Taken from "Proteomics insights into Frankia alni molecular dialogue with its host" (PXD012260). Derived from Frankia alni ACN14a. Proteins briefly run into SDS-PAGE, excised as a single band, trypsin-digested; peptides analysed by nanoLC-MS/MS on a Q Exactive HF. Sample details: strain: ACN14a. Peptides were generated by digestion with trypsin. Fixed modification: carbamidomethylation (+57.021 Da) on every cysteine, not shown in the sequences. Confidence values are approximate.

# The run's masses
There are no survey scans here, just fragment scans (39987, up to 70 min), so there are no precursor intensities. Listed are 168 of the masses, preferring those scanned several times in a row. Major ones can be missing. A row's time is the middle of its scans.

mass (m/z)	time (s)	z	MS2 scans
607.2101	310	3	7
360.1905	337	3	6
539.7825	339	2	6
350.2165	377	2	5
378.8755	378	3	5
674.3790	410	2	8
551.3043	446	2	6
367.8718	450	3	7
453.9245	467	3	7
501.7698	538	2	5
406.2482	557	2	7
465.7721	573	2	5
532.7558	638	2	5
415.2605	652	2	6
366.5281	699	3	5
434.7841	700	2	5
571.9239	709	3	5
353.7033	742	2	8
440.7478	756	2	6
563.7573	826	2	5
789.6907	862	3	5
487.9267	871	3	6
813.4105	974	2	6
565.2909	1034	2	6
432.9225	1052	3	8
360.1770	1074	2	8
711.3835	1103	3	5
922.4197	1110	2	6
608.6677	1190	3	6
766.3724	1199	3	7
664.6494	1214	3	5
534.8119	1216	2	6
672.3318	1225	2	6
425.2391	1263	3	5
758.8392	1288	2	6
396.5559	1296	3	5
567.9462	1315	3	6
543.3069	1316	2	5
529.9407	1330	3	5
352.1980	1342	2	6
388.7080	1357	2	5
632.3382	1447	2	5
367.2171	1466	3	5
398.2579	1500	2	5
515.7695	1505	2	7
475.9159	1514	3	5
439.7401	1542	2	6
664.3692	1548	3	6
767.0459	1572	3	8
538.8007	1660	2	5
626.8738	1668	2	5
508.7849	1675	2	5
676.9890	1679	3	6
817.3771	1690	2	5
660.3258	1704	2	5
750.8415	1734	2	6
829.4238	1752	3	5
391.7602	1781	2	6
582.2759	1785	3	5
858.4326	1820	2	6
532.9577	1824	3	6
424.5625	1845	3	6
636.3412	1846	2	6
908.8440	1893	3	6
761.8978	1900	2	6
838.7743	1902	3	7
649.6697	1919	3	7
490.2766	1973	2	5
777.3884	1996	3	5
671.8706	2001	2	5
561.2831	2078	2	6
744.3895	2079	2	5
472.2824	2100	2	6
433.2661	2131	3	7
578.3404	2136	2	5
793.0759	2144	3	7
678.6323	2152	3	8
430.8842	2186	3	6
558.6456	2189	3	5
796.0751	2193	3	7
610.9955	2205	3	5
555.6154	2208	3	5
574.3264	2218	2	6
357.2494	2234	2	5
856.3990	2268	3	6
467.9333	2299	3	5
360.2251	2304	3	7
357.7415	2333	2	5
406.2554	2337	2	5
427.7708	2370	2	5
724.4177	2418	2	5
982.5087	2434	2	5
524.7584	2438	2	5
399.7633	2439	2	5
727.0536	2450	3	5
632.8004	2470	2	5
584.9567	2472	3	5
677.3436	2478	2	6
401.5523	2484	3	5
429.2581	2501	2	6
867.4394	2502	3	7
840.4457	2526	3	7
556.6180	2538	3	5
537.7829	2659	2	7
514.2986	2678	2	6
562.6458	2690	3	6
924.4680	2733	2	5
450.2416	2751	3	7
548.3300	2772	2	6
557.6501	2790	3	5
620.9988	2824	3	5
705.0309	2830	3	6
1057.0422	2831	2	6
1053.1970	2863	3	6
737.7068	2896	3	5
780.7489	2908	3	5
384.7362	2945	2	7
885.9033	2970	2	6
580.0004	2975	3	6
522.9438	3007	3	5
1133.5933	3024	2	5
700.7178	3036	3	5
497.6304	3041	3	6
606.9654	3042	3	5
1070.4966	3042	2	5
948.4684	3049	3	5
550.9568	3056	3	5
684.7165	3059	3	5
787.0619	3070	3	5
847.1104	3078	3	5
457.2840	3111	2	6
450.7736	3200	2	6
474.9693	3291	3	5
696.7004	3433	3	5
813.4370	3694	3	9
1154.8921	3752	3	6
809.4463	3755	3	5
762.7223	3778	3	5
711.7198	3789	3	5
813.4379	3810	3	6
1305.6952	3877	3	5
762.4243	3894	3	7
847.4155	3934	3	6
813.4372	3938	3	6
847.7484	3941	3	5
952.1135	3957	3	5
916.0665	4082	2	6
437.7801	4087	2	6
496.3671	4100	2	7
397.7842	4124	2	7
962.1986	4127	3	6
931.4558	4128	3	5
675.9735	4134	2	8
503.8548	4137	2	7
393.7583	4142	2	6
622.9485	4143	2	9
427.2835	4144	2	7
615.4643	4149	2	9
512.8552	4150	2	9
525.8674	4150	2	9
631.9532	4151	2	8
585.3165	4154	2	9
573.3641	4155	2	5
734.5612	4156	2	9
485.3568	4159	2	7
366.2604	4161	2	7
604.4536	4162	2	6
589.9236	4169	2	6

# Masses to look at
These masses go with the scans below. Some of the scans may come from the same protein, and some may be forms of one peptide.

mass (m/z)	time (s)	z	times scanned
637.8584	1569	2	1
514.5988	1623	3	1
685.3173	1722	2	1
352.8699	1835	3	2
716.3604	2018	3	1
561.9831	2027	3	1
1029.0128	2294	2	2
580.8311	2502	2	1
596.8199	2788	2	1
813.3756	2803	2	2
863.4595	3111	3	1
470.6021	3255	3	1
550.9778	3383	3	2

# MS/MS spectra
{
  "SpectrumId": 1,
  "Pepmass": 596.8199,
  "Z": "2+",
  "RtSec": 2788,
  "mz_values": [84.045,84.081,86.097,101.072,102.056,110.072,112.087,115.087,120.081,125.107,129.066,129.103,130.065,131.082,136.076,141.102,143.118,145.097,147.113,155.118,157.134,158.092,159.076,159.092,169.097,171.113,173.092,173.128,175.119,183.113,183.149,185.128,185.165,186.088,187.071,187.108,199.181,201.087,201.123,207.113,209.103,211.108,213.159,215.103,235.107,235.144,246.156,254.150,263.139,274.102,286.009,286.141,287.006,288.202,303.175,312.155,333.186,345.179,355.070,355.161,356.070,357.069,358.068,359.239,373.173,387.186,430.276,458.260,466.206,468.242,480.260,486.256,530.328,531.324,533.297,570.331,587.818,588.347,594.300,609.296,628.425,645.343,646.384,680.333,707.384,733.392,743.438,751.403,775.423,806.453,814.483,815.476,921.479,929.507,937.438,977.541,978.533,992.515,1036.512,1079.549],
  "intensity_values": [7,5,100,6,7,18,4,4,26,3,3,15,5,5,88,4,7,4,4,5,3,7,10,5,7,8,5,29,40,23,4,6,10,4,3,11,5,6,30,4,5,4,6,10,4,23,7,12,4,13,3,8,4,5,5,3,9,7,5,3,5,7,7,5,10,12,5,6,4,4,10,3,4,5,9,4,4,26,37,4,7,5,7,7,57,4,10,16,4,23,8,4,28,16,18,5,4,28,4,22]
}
Likeliest peptide: LSADVINFSAR (almost certain, 99%)
Protein: Aspartate carbamoyltransferase catalytic subunit (pyrB, Q0RF77)
Fragment annotation: imm L/I 86.097; imm R-NH3 112.087; imm F 120.081; internal-SA-CO 131.082; y1-NH3 158.092; internal-SA 159.076; a2 173.128; y1 175.119; b2-H2O 183.113; internal-VI-CO 185.165; internal-AD 187.071; internal-DV-CO 187.108; b2 201.123; internal-FS-CO 207.113; internal-VI 213.159; internal-DV 215.103; internal-FS 235.107; y2 246.156; b3-H2O 254.150; internal-SAD 274.102; internal-ADV 286.141; y3 333.186; internal-SADV 373.173; b4 387.186; a5 458.260; b5-H2O 468.242; y4 480.260; b5 486.256; p-H2O²⁺ 587.818; y5 594.300; y6 707.384; y7 806.453; y8 921.479; y9 992.515; y10 1079.549

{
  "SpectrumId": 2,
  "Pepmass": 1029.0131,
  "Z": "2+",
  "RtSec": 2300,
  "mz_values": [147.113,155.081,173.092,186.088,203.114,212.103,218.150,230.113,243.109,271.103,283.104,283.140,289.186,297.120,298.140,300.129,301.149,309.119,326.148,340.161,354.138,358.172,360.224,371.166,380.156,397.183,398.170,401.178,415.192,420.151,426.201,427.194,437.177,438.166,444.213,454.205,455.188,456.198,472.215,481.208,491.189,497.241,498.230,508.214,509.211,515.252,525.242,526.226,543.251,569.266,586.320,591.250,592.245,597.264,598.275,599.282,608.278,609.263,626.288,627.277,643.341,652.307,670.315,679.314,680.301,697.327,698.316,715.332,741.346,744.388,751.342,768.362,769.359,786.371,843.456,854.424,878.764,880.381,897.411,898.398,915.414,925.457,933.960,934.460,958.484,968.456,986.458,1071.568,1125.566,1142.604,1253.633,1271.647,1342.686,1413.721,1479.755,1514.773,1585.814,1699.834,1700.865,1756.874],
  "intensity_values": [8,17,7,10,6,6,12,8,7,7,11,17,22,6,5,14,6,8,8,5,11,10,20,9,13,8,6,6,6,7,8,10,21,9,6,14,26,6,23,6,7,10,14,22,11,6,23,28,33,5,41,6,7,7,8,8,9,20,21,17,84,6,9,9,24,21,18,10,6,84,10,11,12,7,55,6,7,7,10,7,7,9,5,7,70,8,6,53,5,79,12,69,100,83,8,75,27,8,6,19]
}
Likeliest peptide: ATQGNATAAEALDVTGPEAAAK (almost certain, 99%)
Protein: GH26 domain-containing protein (FRAAL5891, Q0RDF3)
Fragment annotation: y1 147.113; b2-H2O 155.081; b2 173.092; internal-QG 186.088; internal-TQ-H2O 212.103; y2 218.150; internal-TQ 230.113; internal-GNA 243.109; b3-H2O 283.140; y3 289.186; internal-PEA 298.140; internal-QGN 300.129; b3 301.149; b4-H2O 340.161; b4 358.172; y4 360.224; internal-QGNA 371.166; internal-TQGN 401.178; b5-H2O 454.205; b5-NH3 455.188; b5 472.215; b6-H2O 525.242; b6-NH3 526.226; b6 543.251; y6 586.320; b7-H2O 626.288; b7-NH3 627.277; y7 643.341; b8-H2O 697.327; b8-NH3 698.316; b8 715.332; y8 744.388; b9-H2O 768.362; b9 786.371; y9 843.456; b10-H2O 897.411; b10-NH3 898.398; b10 915.414; y20-H2O²⁺ 933.960; y20-NH3²⁺ 934.460; y10 958.484; b11 986.458; y11 1071.568; y12 1142.604; y13-H2O 1253.633; y13 1271.647; y14 1342.686; y15 1413.721; y16 1514.773; y17 1585.814; y19 1756.874

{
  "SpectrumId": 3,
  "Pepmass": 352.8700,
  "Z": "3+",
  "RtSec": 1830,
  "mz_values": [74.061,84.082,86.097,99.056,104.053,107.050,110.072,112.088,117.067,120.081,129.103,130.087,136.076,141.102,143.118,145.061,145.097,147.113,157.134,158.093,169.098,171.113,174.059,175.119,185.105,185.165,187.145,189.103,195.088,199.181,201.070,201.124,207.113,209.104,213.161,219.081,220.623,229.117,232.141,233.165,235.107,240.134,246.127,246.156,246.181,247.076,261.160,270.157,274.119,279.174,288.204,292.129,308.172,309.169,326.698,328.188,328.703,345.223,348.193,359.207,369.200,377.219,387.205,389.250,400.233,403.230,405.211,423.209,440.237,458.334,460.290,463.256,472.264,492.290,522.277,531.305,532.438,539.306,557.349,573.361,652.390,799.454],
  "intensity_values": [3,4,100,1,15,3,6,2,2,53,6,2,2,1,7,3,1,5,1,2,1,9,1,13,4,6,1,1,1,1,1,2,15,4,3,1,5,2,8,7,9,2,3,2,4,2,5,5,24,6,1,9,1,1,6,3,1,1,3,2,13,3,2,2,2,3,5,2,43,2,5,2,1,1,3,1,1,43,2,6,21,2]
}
Likeliest peptide: LGSFLVAHGR (almost certain, 99%)
Protein: GH26 domain-containing protein (FRAAL5891, Q0RDF3)
Fragment annotation: imm L/I 86.097; imm H 110.072; imm R-NH3 112.088; internal-GS-CO 117.067; imm F 120.081; a2 143.118; internal-GS 145.061; y1-NH3 158.093; b2 171.113; y1 175.119; y3²⁺ 185.105; internal-LV-CO 185.165; internal-HG 195.088; internal-SF-CO 207.113; internal-AH 209.104; internal-LV 213.161; y4²⁺ 220.623; y2 232.141; internal-FL-CO 233.165; internal-SF 235.107; b3-H2O 240.134; internal-FL 261.160; y5²⁺ 270.157; internal-GSF-H2O 274.119; internal-GSF 292.129; internal-VAH 308.172; y6²⁺ 326.698; internal-SFL 348.193; y3 369.200; a4 377.219; b4-H2O 387.205; y7²⁺ 400.233; b4 405.211; y4-NH3 423.209; y4 440.237; y9-H2O²⁺ 463.256; y9²⁺ 472.264; y5-NH3 522.277; y5 539.306; y6 652.390; y7 799.454

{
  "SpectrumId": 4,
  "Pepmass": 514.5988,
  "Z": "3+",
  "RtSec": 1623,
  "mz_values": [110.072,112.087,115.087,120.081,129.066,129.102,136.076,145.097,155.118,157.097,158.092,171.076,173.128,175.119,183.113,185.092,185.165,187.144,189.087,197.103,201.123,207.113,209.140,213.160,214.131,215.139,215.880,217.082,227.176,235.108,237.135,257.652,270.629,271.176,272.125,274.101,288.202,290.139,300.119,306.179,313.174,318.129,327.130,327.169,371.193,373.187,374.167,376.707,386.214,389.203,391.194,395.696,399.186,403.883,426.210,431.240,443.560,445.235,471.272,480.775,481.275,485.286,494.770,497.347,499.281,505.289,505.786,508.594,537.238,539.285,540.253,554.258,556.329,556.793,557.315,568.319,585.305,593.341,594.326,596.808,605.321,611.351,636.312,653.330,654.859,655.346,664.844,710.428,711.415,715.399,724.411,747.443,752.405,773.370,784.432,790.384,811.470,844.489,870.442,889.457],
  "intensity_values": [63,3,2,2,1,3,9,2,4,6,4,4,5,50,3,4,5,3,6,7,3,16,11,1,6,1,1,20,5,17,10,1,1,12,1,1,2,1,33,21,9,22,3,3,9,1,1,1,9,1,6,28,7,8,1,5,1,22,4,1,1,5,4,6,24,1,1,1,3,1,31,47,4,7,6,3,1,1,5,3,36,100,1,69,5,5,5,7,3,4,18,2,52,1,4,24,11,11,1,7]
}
Likeliest peptide: GRPNDLVHVYTDR (almost certain, 99%)
Protein: GH26 domain-containing protein (FRAAL5891, Q0RDF3)
Fragment annotation: imm H 110.072; imm R-NH3 112.087; imm Y 136.076; y1-NH3 158.092; y1 175.119; internal-LV-CO 185.165; internal-TD-CO 189.087; b2-NH3 197.103; internal-VH-CO 209.140; internal-LV 213.160; b2 214.131; internal-TD 217.082; internal-VH 237.135; b5²⁺ 270.629; internal-PND 327.130; b6²⁺ 327.169; y3-H2O 373.187; y3-NH3 374.167; b7²⁺ 376.707; y3 391.194; y6²⁺ 395.696; y11³⁺ 443.560; b8²⁺ 445.235; b9²⁺ 494.770; p-H2O³⁺ 508.594; internal-PNDLV 539.285; b5 540.253; y4 554.258; b6-NH3 636.312; b6 653.330; a7 724.411; b7 752.405; y6 790.384; b8 889.457

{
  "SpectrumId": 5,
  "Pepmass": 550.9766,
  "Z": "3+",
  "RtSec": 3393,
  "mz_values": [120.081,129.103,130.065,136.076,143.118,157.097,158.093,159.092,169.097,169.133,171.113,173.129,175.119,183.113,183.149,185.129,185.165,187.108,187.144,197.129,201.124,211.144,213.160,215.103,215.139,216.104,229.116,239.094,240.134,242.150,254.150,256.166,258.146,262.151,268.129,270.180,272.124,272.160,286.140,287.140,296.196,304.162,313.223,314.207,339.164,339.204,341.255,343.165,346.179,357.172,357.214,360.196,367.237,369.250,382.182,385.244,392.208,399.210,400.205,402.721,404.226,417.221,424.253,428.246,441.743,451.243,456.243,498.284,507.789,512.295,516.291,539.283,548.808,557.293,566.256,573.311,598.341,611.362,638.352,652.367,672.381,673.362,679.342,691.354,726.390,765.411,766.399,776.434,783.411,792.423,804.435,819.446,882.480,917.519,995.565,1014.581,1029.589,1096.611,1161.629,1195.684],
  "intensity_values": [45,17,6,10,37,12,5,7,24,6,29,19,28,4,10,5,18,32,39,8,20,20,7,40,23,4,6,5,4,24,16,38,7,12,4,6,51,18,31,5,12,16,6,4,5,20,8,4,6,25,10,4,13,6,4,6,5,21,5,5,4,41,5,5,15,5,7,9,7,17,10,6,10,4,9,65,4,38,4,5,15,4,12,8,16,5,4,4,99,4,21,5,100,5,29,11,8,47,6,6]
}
Likeliest peptide: VDGLAVTIVGDVLHSR (almost certain, 99%)
Protein: Aspartate carbamoyltransferase catalytic subunit (pyrB, Q0RF77)
Fragment annotation: y1-NH3 158.093; y1 175.119; a2 187.108; b2 215.103; internal-GLA 242.150; internal-AVT-H2O 254.150; y2 262.151; internal-IVG 270.180; b3 272.124; internal-AVT 272.160; internal-DGL 286.140; internal-VTI-H2O 296.196; internal-VTI 314.207; y3-NH3 382.182; internal-LAVT 385.244; y7²⁺ 392.208; y3 399.210; y8²⁺ 441.743; b5 456.243; y9²⁺ 498.284; y4 512.295; y10²⁺ 548.808; y11²⁺ 598.341; y5 611.362; b7-H2O 638.352; y6 726.390; y15²⁺ 776.434; y7 783.411; y8 882.480; y9 995.565; y10 1096.611; y11 1195.684

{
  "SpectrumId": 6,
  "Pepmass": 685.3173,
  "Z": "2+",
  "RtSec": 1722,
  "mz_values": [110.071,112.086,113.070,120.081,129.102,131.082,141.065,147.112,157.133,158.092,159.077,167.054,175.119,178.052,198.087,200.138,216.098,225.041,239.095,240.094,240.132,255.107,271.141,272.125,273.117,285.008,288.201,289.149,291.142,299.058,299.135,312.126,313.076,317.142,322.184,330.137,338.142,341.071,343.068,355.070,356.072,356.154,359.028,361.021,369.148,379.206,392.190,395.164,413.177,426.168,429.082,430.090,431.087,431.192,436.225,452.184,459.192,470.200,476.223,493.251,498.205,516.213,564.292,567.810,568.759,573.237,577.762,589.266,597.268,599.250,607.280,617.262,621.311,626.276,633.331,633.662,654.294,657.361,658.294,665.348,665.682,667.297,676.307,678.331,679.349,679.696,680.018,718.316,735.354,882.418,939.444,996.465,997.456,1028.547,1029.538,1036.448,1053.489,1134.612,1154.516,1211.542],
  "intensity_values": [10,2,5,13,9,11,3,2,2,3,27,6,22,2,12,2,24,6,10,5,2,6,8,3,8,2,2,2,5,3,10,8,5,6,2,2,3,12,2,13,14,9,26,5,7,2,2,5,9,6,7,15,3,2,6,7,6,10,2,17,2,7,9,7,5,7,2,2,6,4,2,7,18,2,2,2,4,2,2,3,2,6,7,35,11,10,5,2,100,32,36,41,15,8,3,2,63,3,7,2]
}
Likeliest peptide: TGGTGGGFGGGAGGGFR (almost certain, 99%)
Protein: Uncharacterized protein (FRAAL6465, Q0RBU2)
Fragment annotation: imm R-NH3 112.086; imm F 120.081; a2 131.082; b2-H2O 141.065; y1-NH3 158.092; b2 159.077; y1 175.119; b3-H2O 198.087; b3 216.098; internal-GGTG 273.117; a4 289.149; b4-H2O 299.135; b4 317.142; y2 322.184; b5-H2O 356.154; y3 379.206; b6-H2O 413.177; b6 431.192; y4 436.225; b7-H2O 470.200; y5-NH3 476.223; y5 493.251; y6 564.292; y14-H2O²⁺ 568.759; y14²⁺ 577.762; y15-H2O²⁺ 597.268; b8-H2O 617.262; y7 621.311; y16-NH3²⁺ 626.276; p-H2O²⁺ 676.307; y8 678.331; y9-NH3 718.316; y9 735.354; y10 882.418; y11 939.444; y12 996.465; y13-NH3 1036.448; y13 1053.489; y14 1154.516; y15 1211.542

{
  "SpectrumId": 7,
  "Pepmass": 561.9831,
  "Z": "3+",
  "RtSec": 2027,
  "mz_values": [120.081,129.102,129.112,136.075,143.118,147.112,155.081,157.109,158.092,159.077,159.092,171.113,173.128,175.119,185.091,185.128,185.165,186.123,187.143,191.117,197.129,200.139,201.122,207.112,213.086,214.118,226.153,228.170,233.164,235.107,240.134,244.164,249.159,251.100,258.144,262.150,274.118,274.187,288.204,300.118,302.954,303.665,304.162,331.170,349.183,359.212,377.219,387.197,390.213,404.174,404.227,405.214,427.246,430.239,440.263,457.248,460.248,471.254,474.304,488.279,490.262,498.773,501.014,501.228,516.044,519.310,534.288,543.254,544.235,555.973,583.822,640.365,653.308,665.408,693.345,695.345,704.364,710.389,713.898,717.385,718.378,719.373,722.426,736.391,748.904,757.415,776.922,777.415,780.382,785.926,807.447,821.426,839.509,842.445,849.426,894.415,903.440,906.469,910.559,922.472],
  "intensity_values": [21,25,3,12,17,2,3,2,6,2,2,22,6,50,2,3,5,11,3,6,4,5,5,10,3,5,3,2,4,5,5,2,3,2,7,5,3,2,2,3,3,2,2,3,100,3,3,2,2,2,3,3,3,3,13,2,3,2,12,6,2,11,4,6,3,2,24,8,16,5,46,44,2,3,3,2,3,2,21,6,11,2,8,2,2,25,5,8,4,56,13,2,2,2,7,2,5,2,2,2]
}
Compared with scan 3, the neutral mass is about 627.34 Da heavier. Shared peaks include scan 3's b2, b4 and y1. Shifted by that mass, divided by the ion's charge: that scan's y3²⁺ to 498.773 (y9²⁺ here), y4²⁺ to 534.288 (y10²⁺ here), y5²⁺ to 583.822 (y11²⁺ here), y6²⁺ to 640.365 (y12²⁺ here), y7²⁺ to 713.898 (y13²⁺ here).
Likeliest peptide: LGSFLVAHGRGDSIVR (almost certain, 99%)
Protein: GH26 domain-containing protein (FRAAL5891, Q0RDF3)
Fragment annotation: imm F 120.081; imm R 129.112; a2 143.118; y1-H2O 157.109; y1-NH3 158.092; b2 171.113; internal-SI-CO 173.128; y1 175.119; internal-SI 201.122; internal-SF-CO 207.112; internal-SF 235.107; b3-H2O 240.134; b3 258.144; y2 274.187; a4 377.219; b8-H2O²⁺ 404.227; b4 405.214; y8²⁺ 430.239; y4 474.304; y9-NH3²⁺ 490.262; y9²⁺ 498.773; y10²⁺ 534.288; p-H2O³⁺ 555.973; y11²⁺ 583.822; y12²⁺ 640.365; y13²⁺ 713.898; y14-NH3²⁺ 748.904; y14²⁺ 757.415; y15-H2O²⁺ 776.922; y15-NH3²⁺ 777.415; y15²⁺ 785.926; b8-H2O 807.447; y8-NH3 842.445

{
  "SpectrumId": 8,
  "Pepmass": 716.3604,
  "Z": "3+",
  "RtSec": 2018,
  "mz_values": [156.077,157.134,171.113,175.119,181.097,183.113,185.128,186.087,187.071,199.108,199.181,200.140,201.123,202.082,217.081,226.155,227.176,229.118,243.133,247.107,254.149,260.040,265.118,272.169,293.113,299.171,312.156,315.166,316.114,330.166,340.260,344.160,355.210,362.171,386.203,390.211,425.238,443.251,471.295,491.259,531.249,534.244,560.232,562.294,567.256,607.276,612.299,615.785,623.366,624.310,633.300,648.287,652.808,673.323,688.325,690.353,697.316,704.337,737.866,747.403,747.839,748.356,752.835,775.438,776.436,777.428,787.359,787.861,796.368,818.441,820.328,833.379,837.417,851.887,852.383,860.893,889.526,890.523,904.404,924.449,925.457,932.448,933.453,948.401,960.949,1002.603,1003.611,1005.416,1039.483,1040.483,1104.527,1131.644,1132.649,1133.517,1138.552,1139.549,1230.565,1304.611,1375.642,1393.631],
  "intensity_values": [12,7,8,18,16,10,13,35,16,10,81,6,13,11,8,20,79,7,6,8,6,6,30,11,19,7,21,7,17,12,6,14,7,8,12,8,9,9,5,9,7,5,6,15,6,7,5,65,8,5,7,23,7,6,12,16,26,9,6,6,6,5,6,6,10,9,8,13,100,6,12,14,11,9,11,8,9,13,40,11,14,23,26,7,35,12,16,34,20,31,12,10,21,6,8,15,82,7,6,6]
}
Likeliest peptide: LLISEPTYPKGQGDNGACAR (highly likely, 90%)
Protein: GH26 domain-containing protein (FRAAL5891, Q0RDF3)
Fragment annotation: internal-PT-CO 171.113; y1 175.119; internal-PT-H2O 181.097; internal-IS-H2O 183.113; internal-GQ 186.087; internal-PT 199.108; a2 199.181; internal-IS 201.123; internal-SE 217.081; internal-PK 226.155; b2 227.176; internal-TY-H2O 247.107; internal-TY 265.118; internal-ISE-H2O 312.156; internal-ISE 330.166; b3 340.260; internal-PTY-H2O 344.160; internal-PTY 362.171; internal-LISE 443.251; y5 534.244; y11²⁺ 567.256; y12-NH3²⁺ 607.276; y12²⁺ 615.785; y6 648.287; y13²⁺ 697.316; y14²⁺ 747.839; y15-H2O²⁺ 787.359; y15-NH3²⁺ 787.861; y15²⁺ 796.368; y8 820.328; y16-H2O²⁺ 851.887; y16-NH3²⁺ 852.383; y16²⁺ 860.893; y17²⁺ 904.404; y9 948.401; y18²⁺ 960.949; y10 1005.416; y11 1133.517; y12 1230.565; y13 1393.631
Likely interfering peptide: EYVDSFQATSAGR (2+), giving b2 293.113; y4 390.211; y5 491.259; y6 562.294; y7 690.353; y8 837.417; y9 924.449; y10 1039.483; y11 1138.552

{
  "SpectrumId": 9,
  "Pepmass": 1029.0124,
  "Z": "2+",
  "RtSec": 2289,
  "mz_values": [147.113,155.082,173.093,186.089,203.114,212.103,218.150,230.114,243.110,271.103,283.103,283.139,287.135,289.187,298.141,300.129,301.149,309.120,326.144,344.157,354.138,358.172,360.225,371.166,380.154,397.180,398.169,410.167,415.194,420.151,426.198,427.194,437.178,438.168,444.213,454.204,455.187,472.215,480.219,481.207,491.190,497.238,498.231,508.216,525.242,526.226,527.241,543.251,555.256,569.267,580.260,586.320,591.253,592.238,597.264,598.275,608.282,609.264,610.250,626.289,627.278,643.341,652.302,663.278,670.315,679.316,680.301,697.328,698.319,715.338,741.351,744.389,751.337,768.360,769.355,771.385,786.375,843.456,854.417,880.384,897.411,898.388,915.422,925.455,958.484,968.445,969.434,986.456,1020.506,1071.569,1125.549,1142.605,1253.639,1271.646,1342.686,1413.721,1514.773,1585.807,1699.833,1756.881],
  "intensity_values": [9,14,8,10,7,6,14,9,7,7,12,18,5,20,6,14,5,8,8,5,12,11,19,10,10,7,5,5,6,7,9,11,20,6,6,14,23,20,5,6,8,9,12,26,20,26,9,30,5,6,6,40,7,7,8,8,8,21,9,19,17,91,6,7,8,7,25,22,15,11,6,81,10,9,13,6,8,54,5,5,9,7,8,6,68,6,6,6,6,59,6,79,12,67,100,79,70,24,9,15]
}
The same precursor as scan 2 and at about the same time. The peaks in common include that scan's y11, y12, y13, y14, y15, y16, y17 and y19.
Likeliest peptide: ATQGNATAAEALDVTGPEAAAK (almost certain, 99%)
Protein: GH26 domain-containing protein (FRAAL5891, Q0RDF3)
Fragment annotation: y1 147.113; b2-H2O 155.082; b2 173.093; internal-QG 186.089; internal-TQ-H2O 212.103; y2 218.150; internal-TQ 230.114; internal-GNA 243.110; b3-H2O 283.139; internal-TQG 287.135; y3 289.187; internal-PEA 298.141; internal-QGN 300.129; b3 301.149; internal-GNAT 344.157; b4 358.172; y4 360.225; internal-QGNA 371.166; b5-H2O 454.204; b5-NH3 455.187; b5 472.215; b6-H2O 525.242; b6-NH3 526.226; b6 543.251; y6 586.320; b7-H2O 626.289; b7-NH3 627.278; y7 643.341; b8-H2O 697.328; b8 715.338; y8 744.389; b9-H2O 768.360; b9-NH3 769.355; b9 786.375; y9 843.456; b10-H2O 897.411; b10-NH3 898.388; b10 915.422; y10 958.484; b11-H2O 968.445; b11-NH3 969.434; b11 986.456; p-NH3²⁺ 1020.506; y11 1071.569; y12 1142.605; y13-H2O 1253.639; y13 1271.646; y14 1342.686; y15 1413.721; y16 1514.773; y17 1585.807; y19 1756.881

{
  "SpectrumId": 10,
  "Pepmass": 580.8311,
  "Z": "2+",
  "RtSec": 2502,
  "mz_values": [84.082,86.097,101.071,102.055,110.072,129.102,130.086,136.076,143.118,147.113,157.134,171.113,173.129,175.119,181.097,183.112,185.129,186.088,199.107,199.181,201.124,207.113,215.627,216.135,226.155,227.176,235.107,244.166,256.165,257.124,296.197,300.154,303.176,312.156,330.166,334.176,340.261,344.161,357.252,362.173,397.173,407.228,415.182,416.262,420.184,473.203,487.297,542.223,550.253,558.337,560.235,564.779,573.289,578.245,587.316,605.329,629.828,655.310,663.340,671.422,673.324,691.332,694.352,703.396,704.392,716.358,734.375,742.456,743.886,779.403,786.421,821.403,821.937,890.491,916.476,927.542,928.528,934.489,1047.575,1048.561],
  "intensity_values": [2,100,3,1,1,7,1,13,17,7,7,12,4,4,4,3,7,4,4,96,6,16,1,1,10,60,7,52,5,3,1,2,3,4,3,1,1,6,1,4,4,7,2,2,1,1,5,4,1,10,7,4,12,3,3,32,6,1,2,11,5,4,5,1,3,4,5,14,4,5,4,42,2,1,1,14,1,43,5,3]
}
Relative to scan 8, the neutral mass is about 986.41 Da lighter. Shared peaks include scan 8's b2 and b3. Shifted by that mass: scan 8's y13 to 407.228 (y3 here).
Likeliest peptide: LLISEPTYPK (almost certain, 99%)
Protein: GH26 domain-containing protein (FRAAL5891, Q0RDF3)
Fragment annotation: imm K-NH3 84.082; imm L/I 86.097; imm E 102.055; y1-H2O 129.102; y1-NH3 130.086; imm Y 136.076; y1 147.113; internal-PT-CO 171.113; internal-IS-CO 173.129; internal-PT-H2O 181.097; internal-IS-H2O 183.112; internal-PT 199.107; a2 199.181; internal-IS 201.124; y2-H2O 226.155; b2 227.176; y2 244.166; internal-ISE-H2O 312.156; internal-ISE 330.166; b3 340.261; internal-PTY-H2O 344.161; internal-PTY 362.173; y3 407.228; internal-SEPT 415.182; y5-H2O 587.316; y5 605.329; y6-H2O 716.358; y6 734.375; y7 821.403; y8-H2O 916.476; y8 934.489; y9 1047.575
Likely interfering peptide: AYGQALAALGAR (2+), giving y1 175.119; b2 235.107; y3 303.176; y4 416.262; y5 487.297; y6 558.337; y7 671.422; y8 742.456; y10 927.542

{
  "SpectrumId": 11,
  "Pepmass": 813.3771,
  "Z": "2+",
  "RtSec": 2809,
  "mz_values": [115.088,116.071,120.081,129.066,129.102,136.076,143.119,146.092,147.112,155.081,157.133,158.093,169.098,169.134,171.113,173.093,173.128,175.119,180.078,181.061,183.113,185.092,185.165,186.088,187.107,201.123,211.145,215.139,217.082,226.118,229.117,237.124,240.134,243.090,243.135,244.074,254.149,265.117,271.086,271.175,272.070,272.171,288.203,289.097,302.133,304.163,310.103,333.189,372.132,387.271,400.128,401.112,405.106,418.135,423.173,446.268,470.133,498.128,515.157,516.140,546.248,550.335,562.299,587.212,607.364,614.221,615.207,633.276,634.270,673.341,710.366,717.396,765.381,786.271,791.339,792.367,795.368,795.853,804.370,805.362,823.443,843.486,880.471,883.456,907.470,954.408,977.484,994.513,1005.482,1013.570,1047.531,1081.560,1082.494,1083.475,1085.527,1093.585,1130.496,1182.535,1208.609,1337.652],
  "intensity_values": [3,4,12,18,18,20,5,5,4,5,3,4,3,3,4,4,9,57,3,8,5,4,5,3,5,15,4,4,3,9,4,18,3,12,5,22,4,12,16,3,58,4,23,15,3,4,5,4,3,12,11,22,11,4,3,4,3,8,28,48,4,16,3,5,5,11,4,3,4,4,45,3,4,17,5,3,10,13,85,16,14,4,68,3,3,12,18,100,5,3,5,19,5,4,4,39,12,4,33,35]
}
Likeliest peptide: QCEDVNGLCYVIR (almost certain, 99%)
Protein: GH26 domain-containing protein (FRAAL5891, Q0RDF3)
Fragment annotation: imm Y 136.076; internal-GL-CO 143.119; y1-NH3 158.093; internal-GL 171.113; y1 175.119; b2-H2O 271.086; y2-NH3 271.175; b2-NH3 272.070; y2 288.203; b2 289.097; y3 387.271; b3-H2O 400.128; b3-NH3 401.112; internal-CED 405.106; b3 418.135; internal-CYV 423.173; b4-H2O 515.157; b4-NH3 516.140; y4 550.335; b5-H2O 614.221; b5-NH3 615.207; y5 710.366; b7-NH3 786.271; p-H2O²⁺ 804.370; y6 823.443; y7 880.471; y8-NH3 977.484; y8 994.513; y9 1093.585; y10 1208.609; y11 1337.652

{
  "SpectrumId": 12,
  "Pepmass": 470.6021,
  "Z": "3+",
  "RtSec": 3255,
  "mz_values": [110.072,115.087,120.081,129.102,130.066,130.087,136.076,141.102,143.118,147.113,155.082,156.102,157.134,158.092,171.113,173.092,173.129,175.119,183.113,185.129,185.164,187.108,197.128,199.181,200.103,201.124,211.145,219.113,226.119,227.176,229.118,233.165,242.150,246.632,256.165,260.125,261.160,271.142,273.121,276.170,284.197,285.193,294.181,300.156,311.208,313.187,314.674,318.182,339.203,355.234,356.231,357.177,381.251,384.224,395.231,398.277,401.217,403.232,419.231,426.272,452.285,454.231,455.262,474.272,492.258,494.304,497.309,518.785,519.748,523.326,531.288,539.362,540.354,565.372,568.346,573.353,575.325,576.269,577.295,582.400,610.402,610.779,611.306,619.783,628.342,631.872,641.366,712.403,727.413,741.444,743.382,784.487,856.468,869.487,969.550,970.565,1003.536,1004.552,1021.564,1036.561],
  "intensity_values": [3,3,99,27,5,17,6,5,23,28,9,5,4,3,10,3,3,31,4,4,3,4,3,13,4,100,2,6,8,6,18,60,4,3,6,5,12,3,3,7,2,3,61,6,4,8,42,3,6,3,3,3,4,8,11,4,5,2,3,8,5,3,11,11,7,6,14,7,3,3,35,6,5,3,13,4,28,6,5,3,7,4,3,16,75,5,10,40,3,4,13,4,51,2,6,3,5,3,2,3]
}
Likeliest peptide: FILGFRVPADFK (almost certain, 99%)
Protein: GH26 domain-containing protein (FRAAL5891, Q0RDF3)
Fragment annotation: imm F 120.081; y1-H2O 129.102; y1-NH3 130.087; y1 147.113; a2 233.165; b2 261.160; y2-H2O 276.170; internal-ILG 284.197; y2 294.181; internal-LGF 318.182; b3-H2O 356.231; y9²⁺ 518.785; y10²⁺ 575.325; y5 577.295; y11²⁺ 631.872; y9 1036.561
Likely interfering peptide: DIAFVTFK (2+), giving b2 229.118; b3 300.156; y3 395.231; y5 641.366; y6 712.403

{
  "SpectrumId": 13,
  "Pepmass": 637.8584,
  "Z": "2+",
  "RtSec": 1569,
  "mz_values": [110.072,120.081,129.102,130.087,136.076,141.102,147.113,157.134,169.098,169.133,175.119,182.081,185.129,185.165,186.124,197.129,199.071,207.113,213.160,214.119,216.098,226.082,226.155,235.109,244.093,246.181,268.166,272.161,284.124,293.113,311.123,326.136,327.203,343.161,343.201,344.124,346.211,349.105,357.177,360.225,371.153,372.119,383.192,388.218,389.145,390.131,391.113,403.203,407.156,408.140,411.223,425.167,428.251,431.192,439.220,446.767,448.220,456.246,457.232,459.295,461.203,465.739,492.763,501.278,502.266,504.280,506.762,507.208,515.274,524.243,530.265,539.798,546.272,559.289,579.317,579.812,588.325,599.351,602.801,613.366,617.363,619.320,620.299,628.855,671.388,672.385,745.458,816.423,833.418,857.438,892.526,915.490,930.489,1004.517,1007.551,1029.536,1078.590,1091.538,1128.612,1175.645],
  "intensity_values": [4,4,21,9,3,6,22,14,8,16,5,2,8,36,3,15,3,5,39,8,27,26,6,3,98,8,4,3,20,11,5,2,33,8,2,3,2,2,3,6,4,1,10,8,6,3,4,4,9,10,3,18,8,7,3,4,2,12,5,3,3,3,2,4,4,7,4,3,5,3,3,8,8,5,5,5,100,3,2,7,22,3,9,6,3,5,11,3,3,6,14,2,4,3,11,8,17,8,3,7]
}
Likeliest peptide: VPADFKGTVNVK (almost certain, 99%)
Protein: GH26 domain-containing protein (FRAAL5891, Q0RDF3)
Fragment annotation: imm F 120.081; y1-H2O 129.102; y1-NH3 130.087; y1 147.113; a2 169.133; b2 197.129; y2 246.181; b3 268.166; internal-PAD 284.124; y3-NH3 343.201; y3 360.225; b4 383.192; internal-PADF 431.192; y8²⁺ 446.767; internal-DFKG 448.220; y4 459.295; a5 502.266; y9²⁺ 504.280; b10-NH3²⁺ 506.762; b10²⁺ 515.274; b5 530.265; y10²⁺ 539.798; internal-PADFK 559.289; y11-H2O²⁺ 579.317; y11-NH3²⁺ 579.812; y11²⁺ 588.325; y6-H2O 599.351; y6 617.363; p-H2O²⁺ 628.855; y7 745.458; b8 816.423; y8 892.526; b9 915.490; y9 1007.551; b10 1029.536; y10 1078.590; b11 1128.612; y11 1175.645
Likely interfering peptide: ALSFDEPKPSGK (2+), giving b2 185.129; b3 272.161; y4 388.218; y6 613.366; y8 857.438; y10 1091.538

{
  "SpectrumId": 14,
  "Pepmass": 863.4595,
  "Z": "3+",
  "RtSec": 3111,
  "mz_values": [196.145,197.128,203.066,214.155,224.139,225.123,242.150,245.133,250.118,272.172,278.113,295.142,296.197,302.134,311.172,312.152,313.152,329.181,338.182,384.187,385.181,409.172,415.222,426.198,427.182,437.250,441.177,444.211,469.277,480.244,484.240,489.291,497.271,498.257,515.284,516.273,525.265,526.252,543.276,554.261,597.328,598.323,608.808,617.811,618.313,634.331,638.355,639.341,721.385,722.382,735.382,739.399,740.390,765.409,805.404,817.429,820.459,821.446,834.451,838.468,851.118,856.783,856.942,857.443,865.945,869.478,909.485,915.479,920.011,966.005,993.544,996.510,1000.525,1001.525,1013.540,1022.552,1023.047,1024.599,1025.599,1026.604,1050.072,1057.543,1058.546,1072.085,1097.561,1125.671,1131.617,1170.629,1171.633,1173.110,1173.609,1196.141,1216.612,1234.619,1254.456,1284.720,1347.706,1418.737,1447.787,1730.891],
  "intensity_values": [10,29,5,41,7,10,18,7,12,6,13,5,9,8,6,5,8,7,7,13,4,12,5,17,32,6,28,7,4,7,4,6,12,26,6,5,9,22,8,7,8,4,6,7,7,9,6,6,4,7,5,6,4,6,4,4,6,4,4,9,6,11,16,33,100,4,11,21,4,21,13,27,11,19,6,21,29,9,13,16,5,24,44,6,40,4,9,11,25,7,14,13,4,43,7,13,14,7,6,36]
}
Likeliest peptide: QLSDVLTVPSQALHTSGSQTVVYR via the M+2 peak (almost certain, 99%)
Protein: Uncharacterized protein (FRAAL6465, Q0RBU2)
Fragment annotation: internal-VP 197.128; internal-SD 203.066; a2 214.155; b2-H2O 224.139; b2-NH3 225.123; b2 242.150; internal-PSQ-H2O 295.142; internal-SDV 302.134; b3-H2O 311.172; b3-NH3 312.152; internal-PSQ 313.152; b3 329.181; y2 338.182; internal-PSQA 384.187; internal-LSDV 415.222; b4-H2O 426.198; b4-NH3 427.182; y3 437.250; b4 444.211; internal-PSQAL 497.271; a5 515.284; b5-H2O 525.265; b5-NH3 526.252; b5 543.276; y11-H2O²⁺ 608.808; y11²⁺ 617.811; y11²⁺ iso1 618.313; internal-PSQALH 634.331; b6-H2O 638.355; b6-NH3 639.341; b7-H2O 739.399; b7-NH3 740.390; y15²⁺ 817.429; y7-H2O 834.451; b8-H2O 838.468; p-H2O³⁺ 856.783; y16-H2O²⁺ 856.942; y16-NH3²⁺ 857.443; y16²⁺ 865.945; y8 909.485; y17²⁺ 915.479; y18²⁺ 966.005; y9 996.510; y19-H2O²⁺ 1013.540; y19²⁺ 1022.552; y19²⁺ iso1 1023.047; y20²⁺ 1072.085; y10 1097.561; y22²⁺ 1173.110; y22²⁺ iso1 1173.609; y11-H2O 1216.612; y11 1234.619; y12 1347.706; y13 1418.737; y16 1730.891

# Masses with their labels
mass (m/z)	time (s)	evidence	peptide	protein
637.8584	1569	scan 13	VPADFKGTVNVK	GH26 domain-containing protein (Q0RDF3)
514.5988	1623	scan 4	GRPNDLVHVYTDR	GH26 domain-containing protein (Q0RDF3)
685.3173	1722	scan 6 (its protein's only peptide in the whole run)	TGGTGGGFGGGAGGGFR	Uncharacterized protein (Q0RBU2) (rests on one peptide)
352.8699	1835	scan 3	LGSFLVAHGR	GH26 domain-containing protein (Q0RDF3)
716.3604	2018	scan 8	LLISEPTYPKGQGDNGACAR	GH26 domain-containing protein (Q0RDF3)
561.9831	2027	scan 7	LGSFLVAHGRGDSIVR	GH26 domain-containing protein (Q0RDF3)
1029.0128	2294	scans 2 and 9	ATQGNATAAEALDVTGPEAAAK	GH26 domain-containing protein (Q0RDF3)
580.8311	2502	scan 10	LLISEPTYPK	GH26 domain-containing protein (Q0RDF3)
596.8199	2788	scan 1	LSADVINFSAR	pyrB
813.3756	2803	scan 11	QCEDVNGLCYVIR	GH26 domain-containing protein (Q0RDF3)
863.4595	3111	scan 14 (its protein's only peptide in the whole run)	QLSDVLTVPSQALHTSGSQTVVYR via the M+2 peak	Uncharacterized protein (Q0RBU2) (rests on one peptide)
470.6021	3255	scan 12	FILGFRVPADFK	GH26 domain-containing protein (Q0RDF3)
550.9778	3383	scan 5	VDGLAVTIVGDVLHSR	pyrB

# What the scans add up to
- Scans 1 and 5: 2 peptides of Aspartate carbamoyltransferase catalytic subunit (pyrB, Q0RF77). These scans cover residues 78-88 and 162-177 of its 318 residues.
- Scans 2, 3, 4, 7, 8, 9, 10, 11, 12 and 13: 9 peptides of GH26 domain-containing protein (FRAAL5891, Q0RDF3). These scans cover residues 163-202, 382-394, 418-437, 447-462 and 553-565 of its 650 residues.
- Scans 6 and 14: 2 peptides of Uncharacterized protein (FRAAL6465, Q0RBU2). These scans cover residues 364-387 and 434-450 of its 479 residues.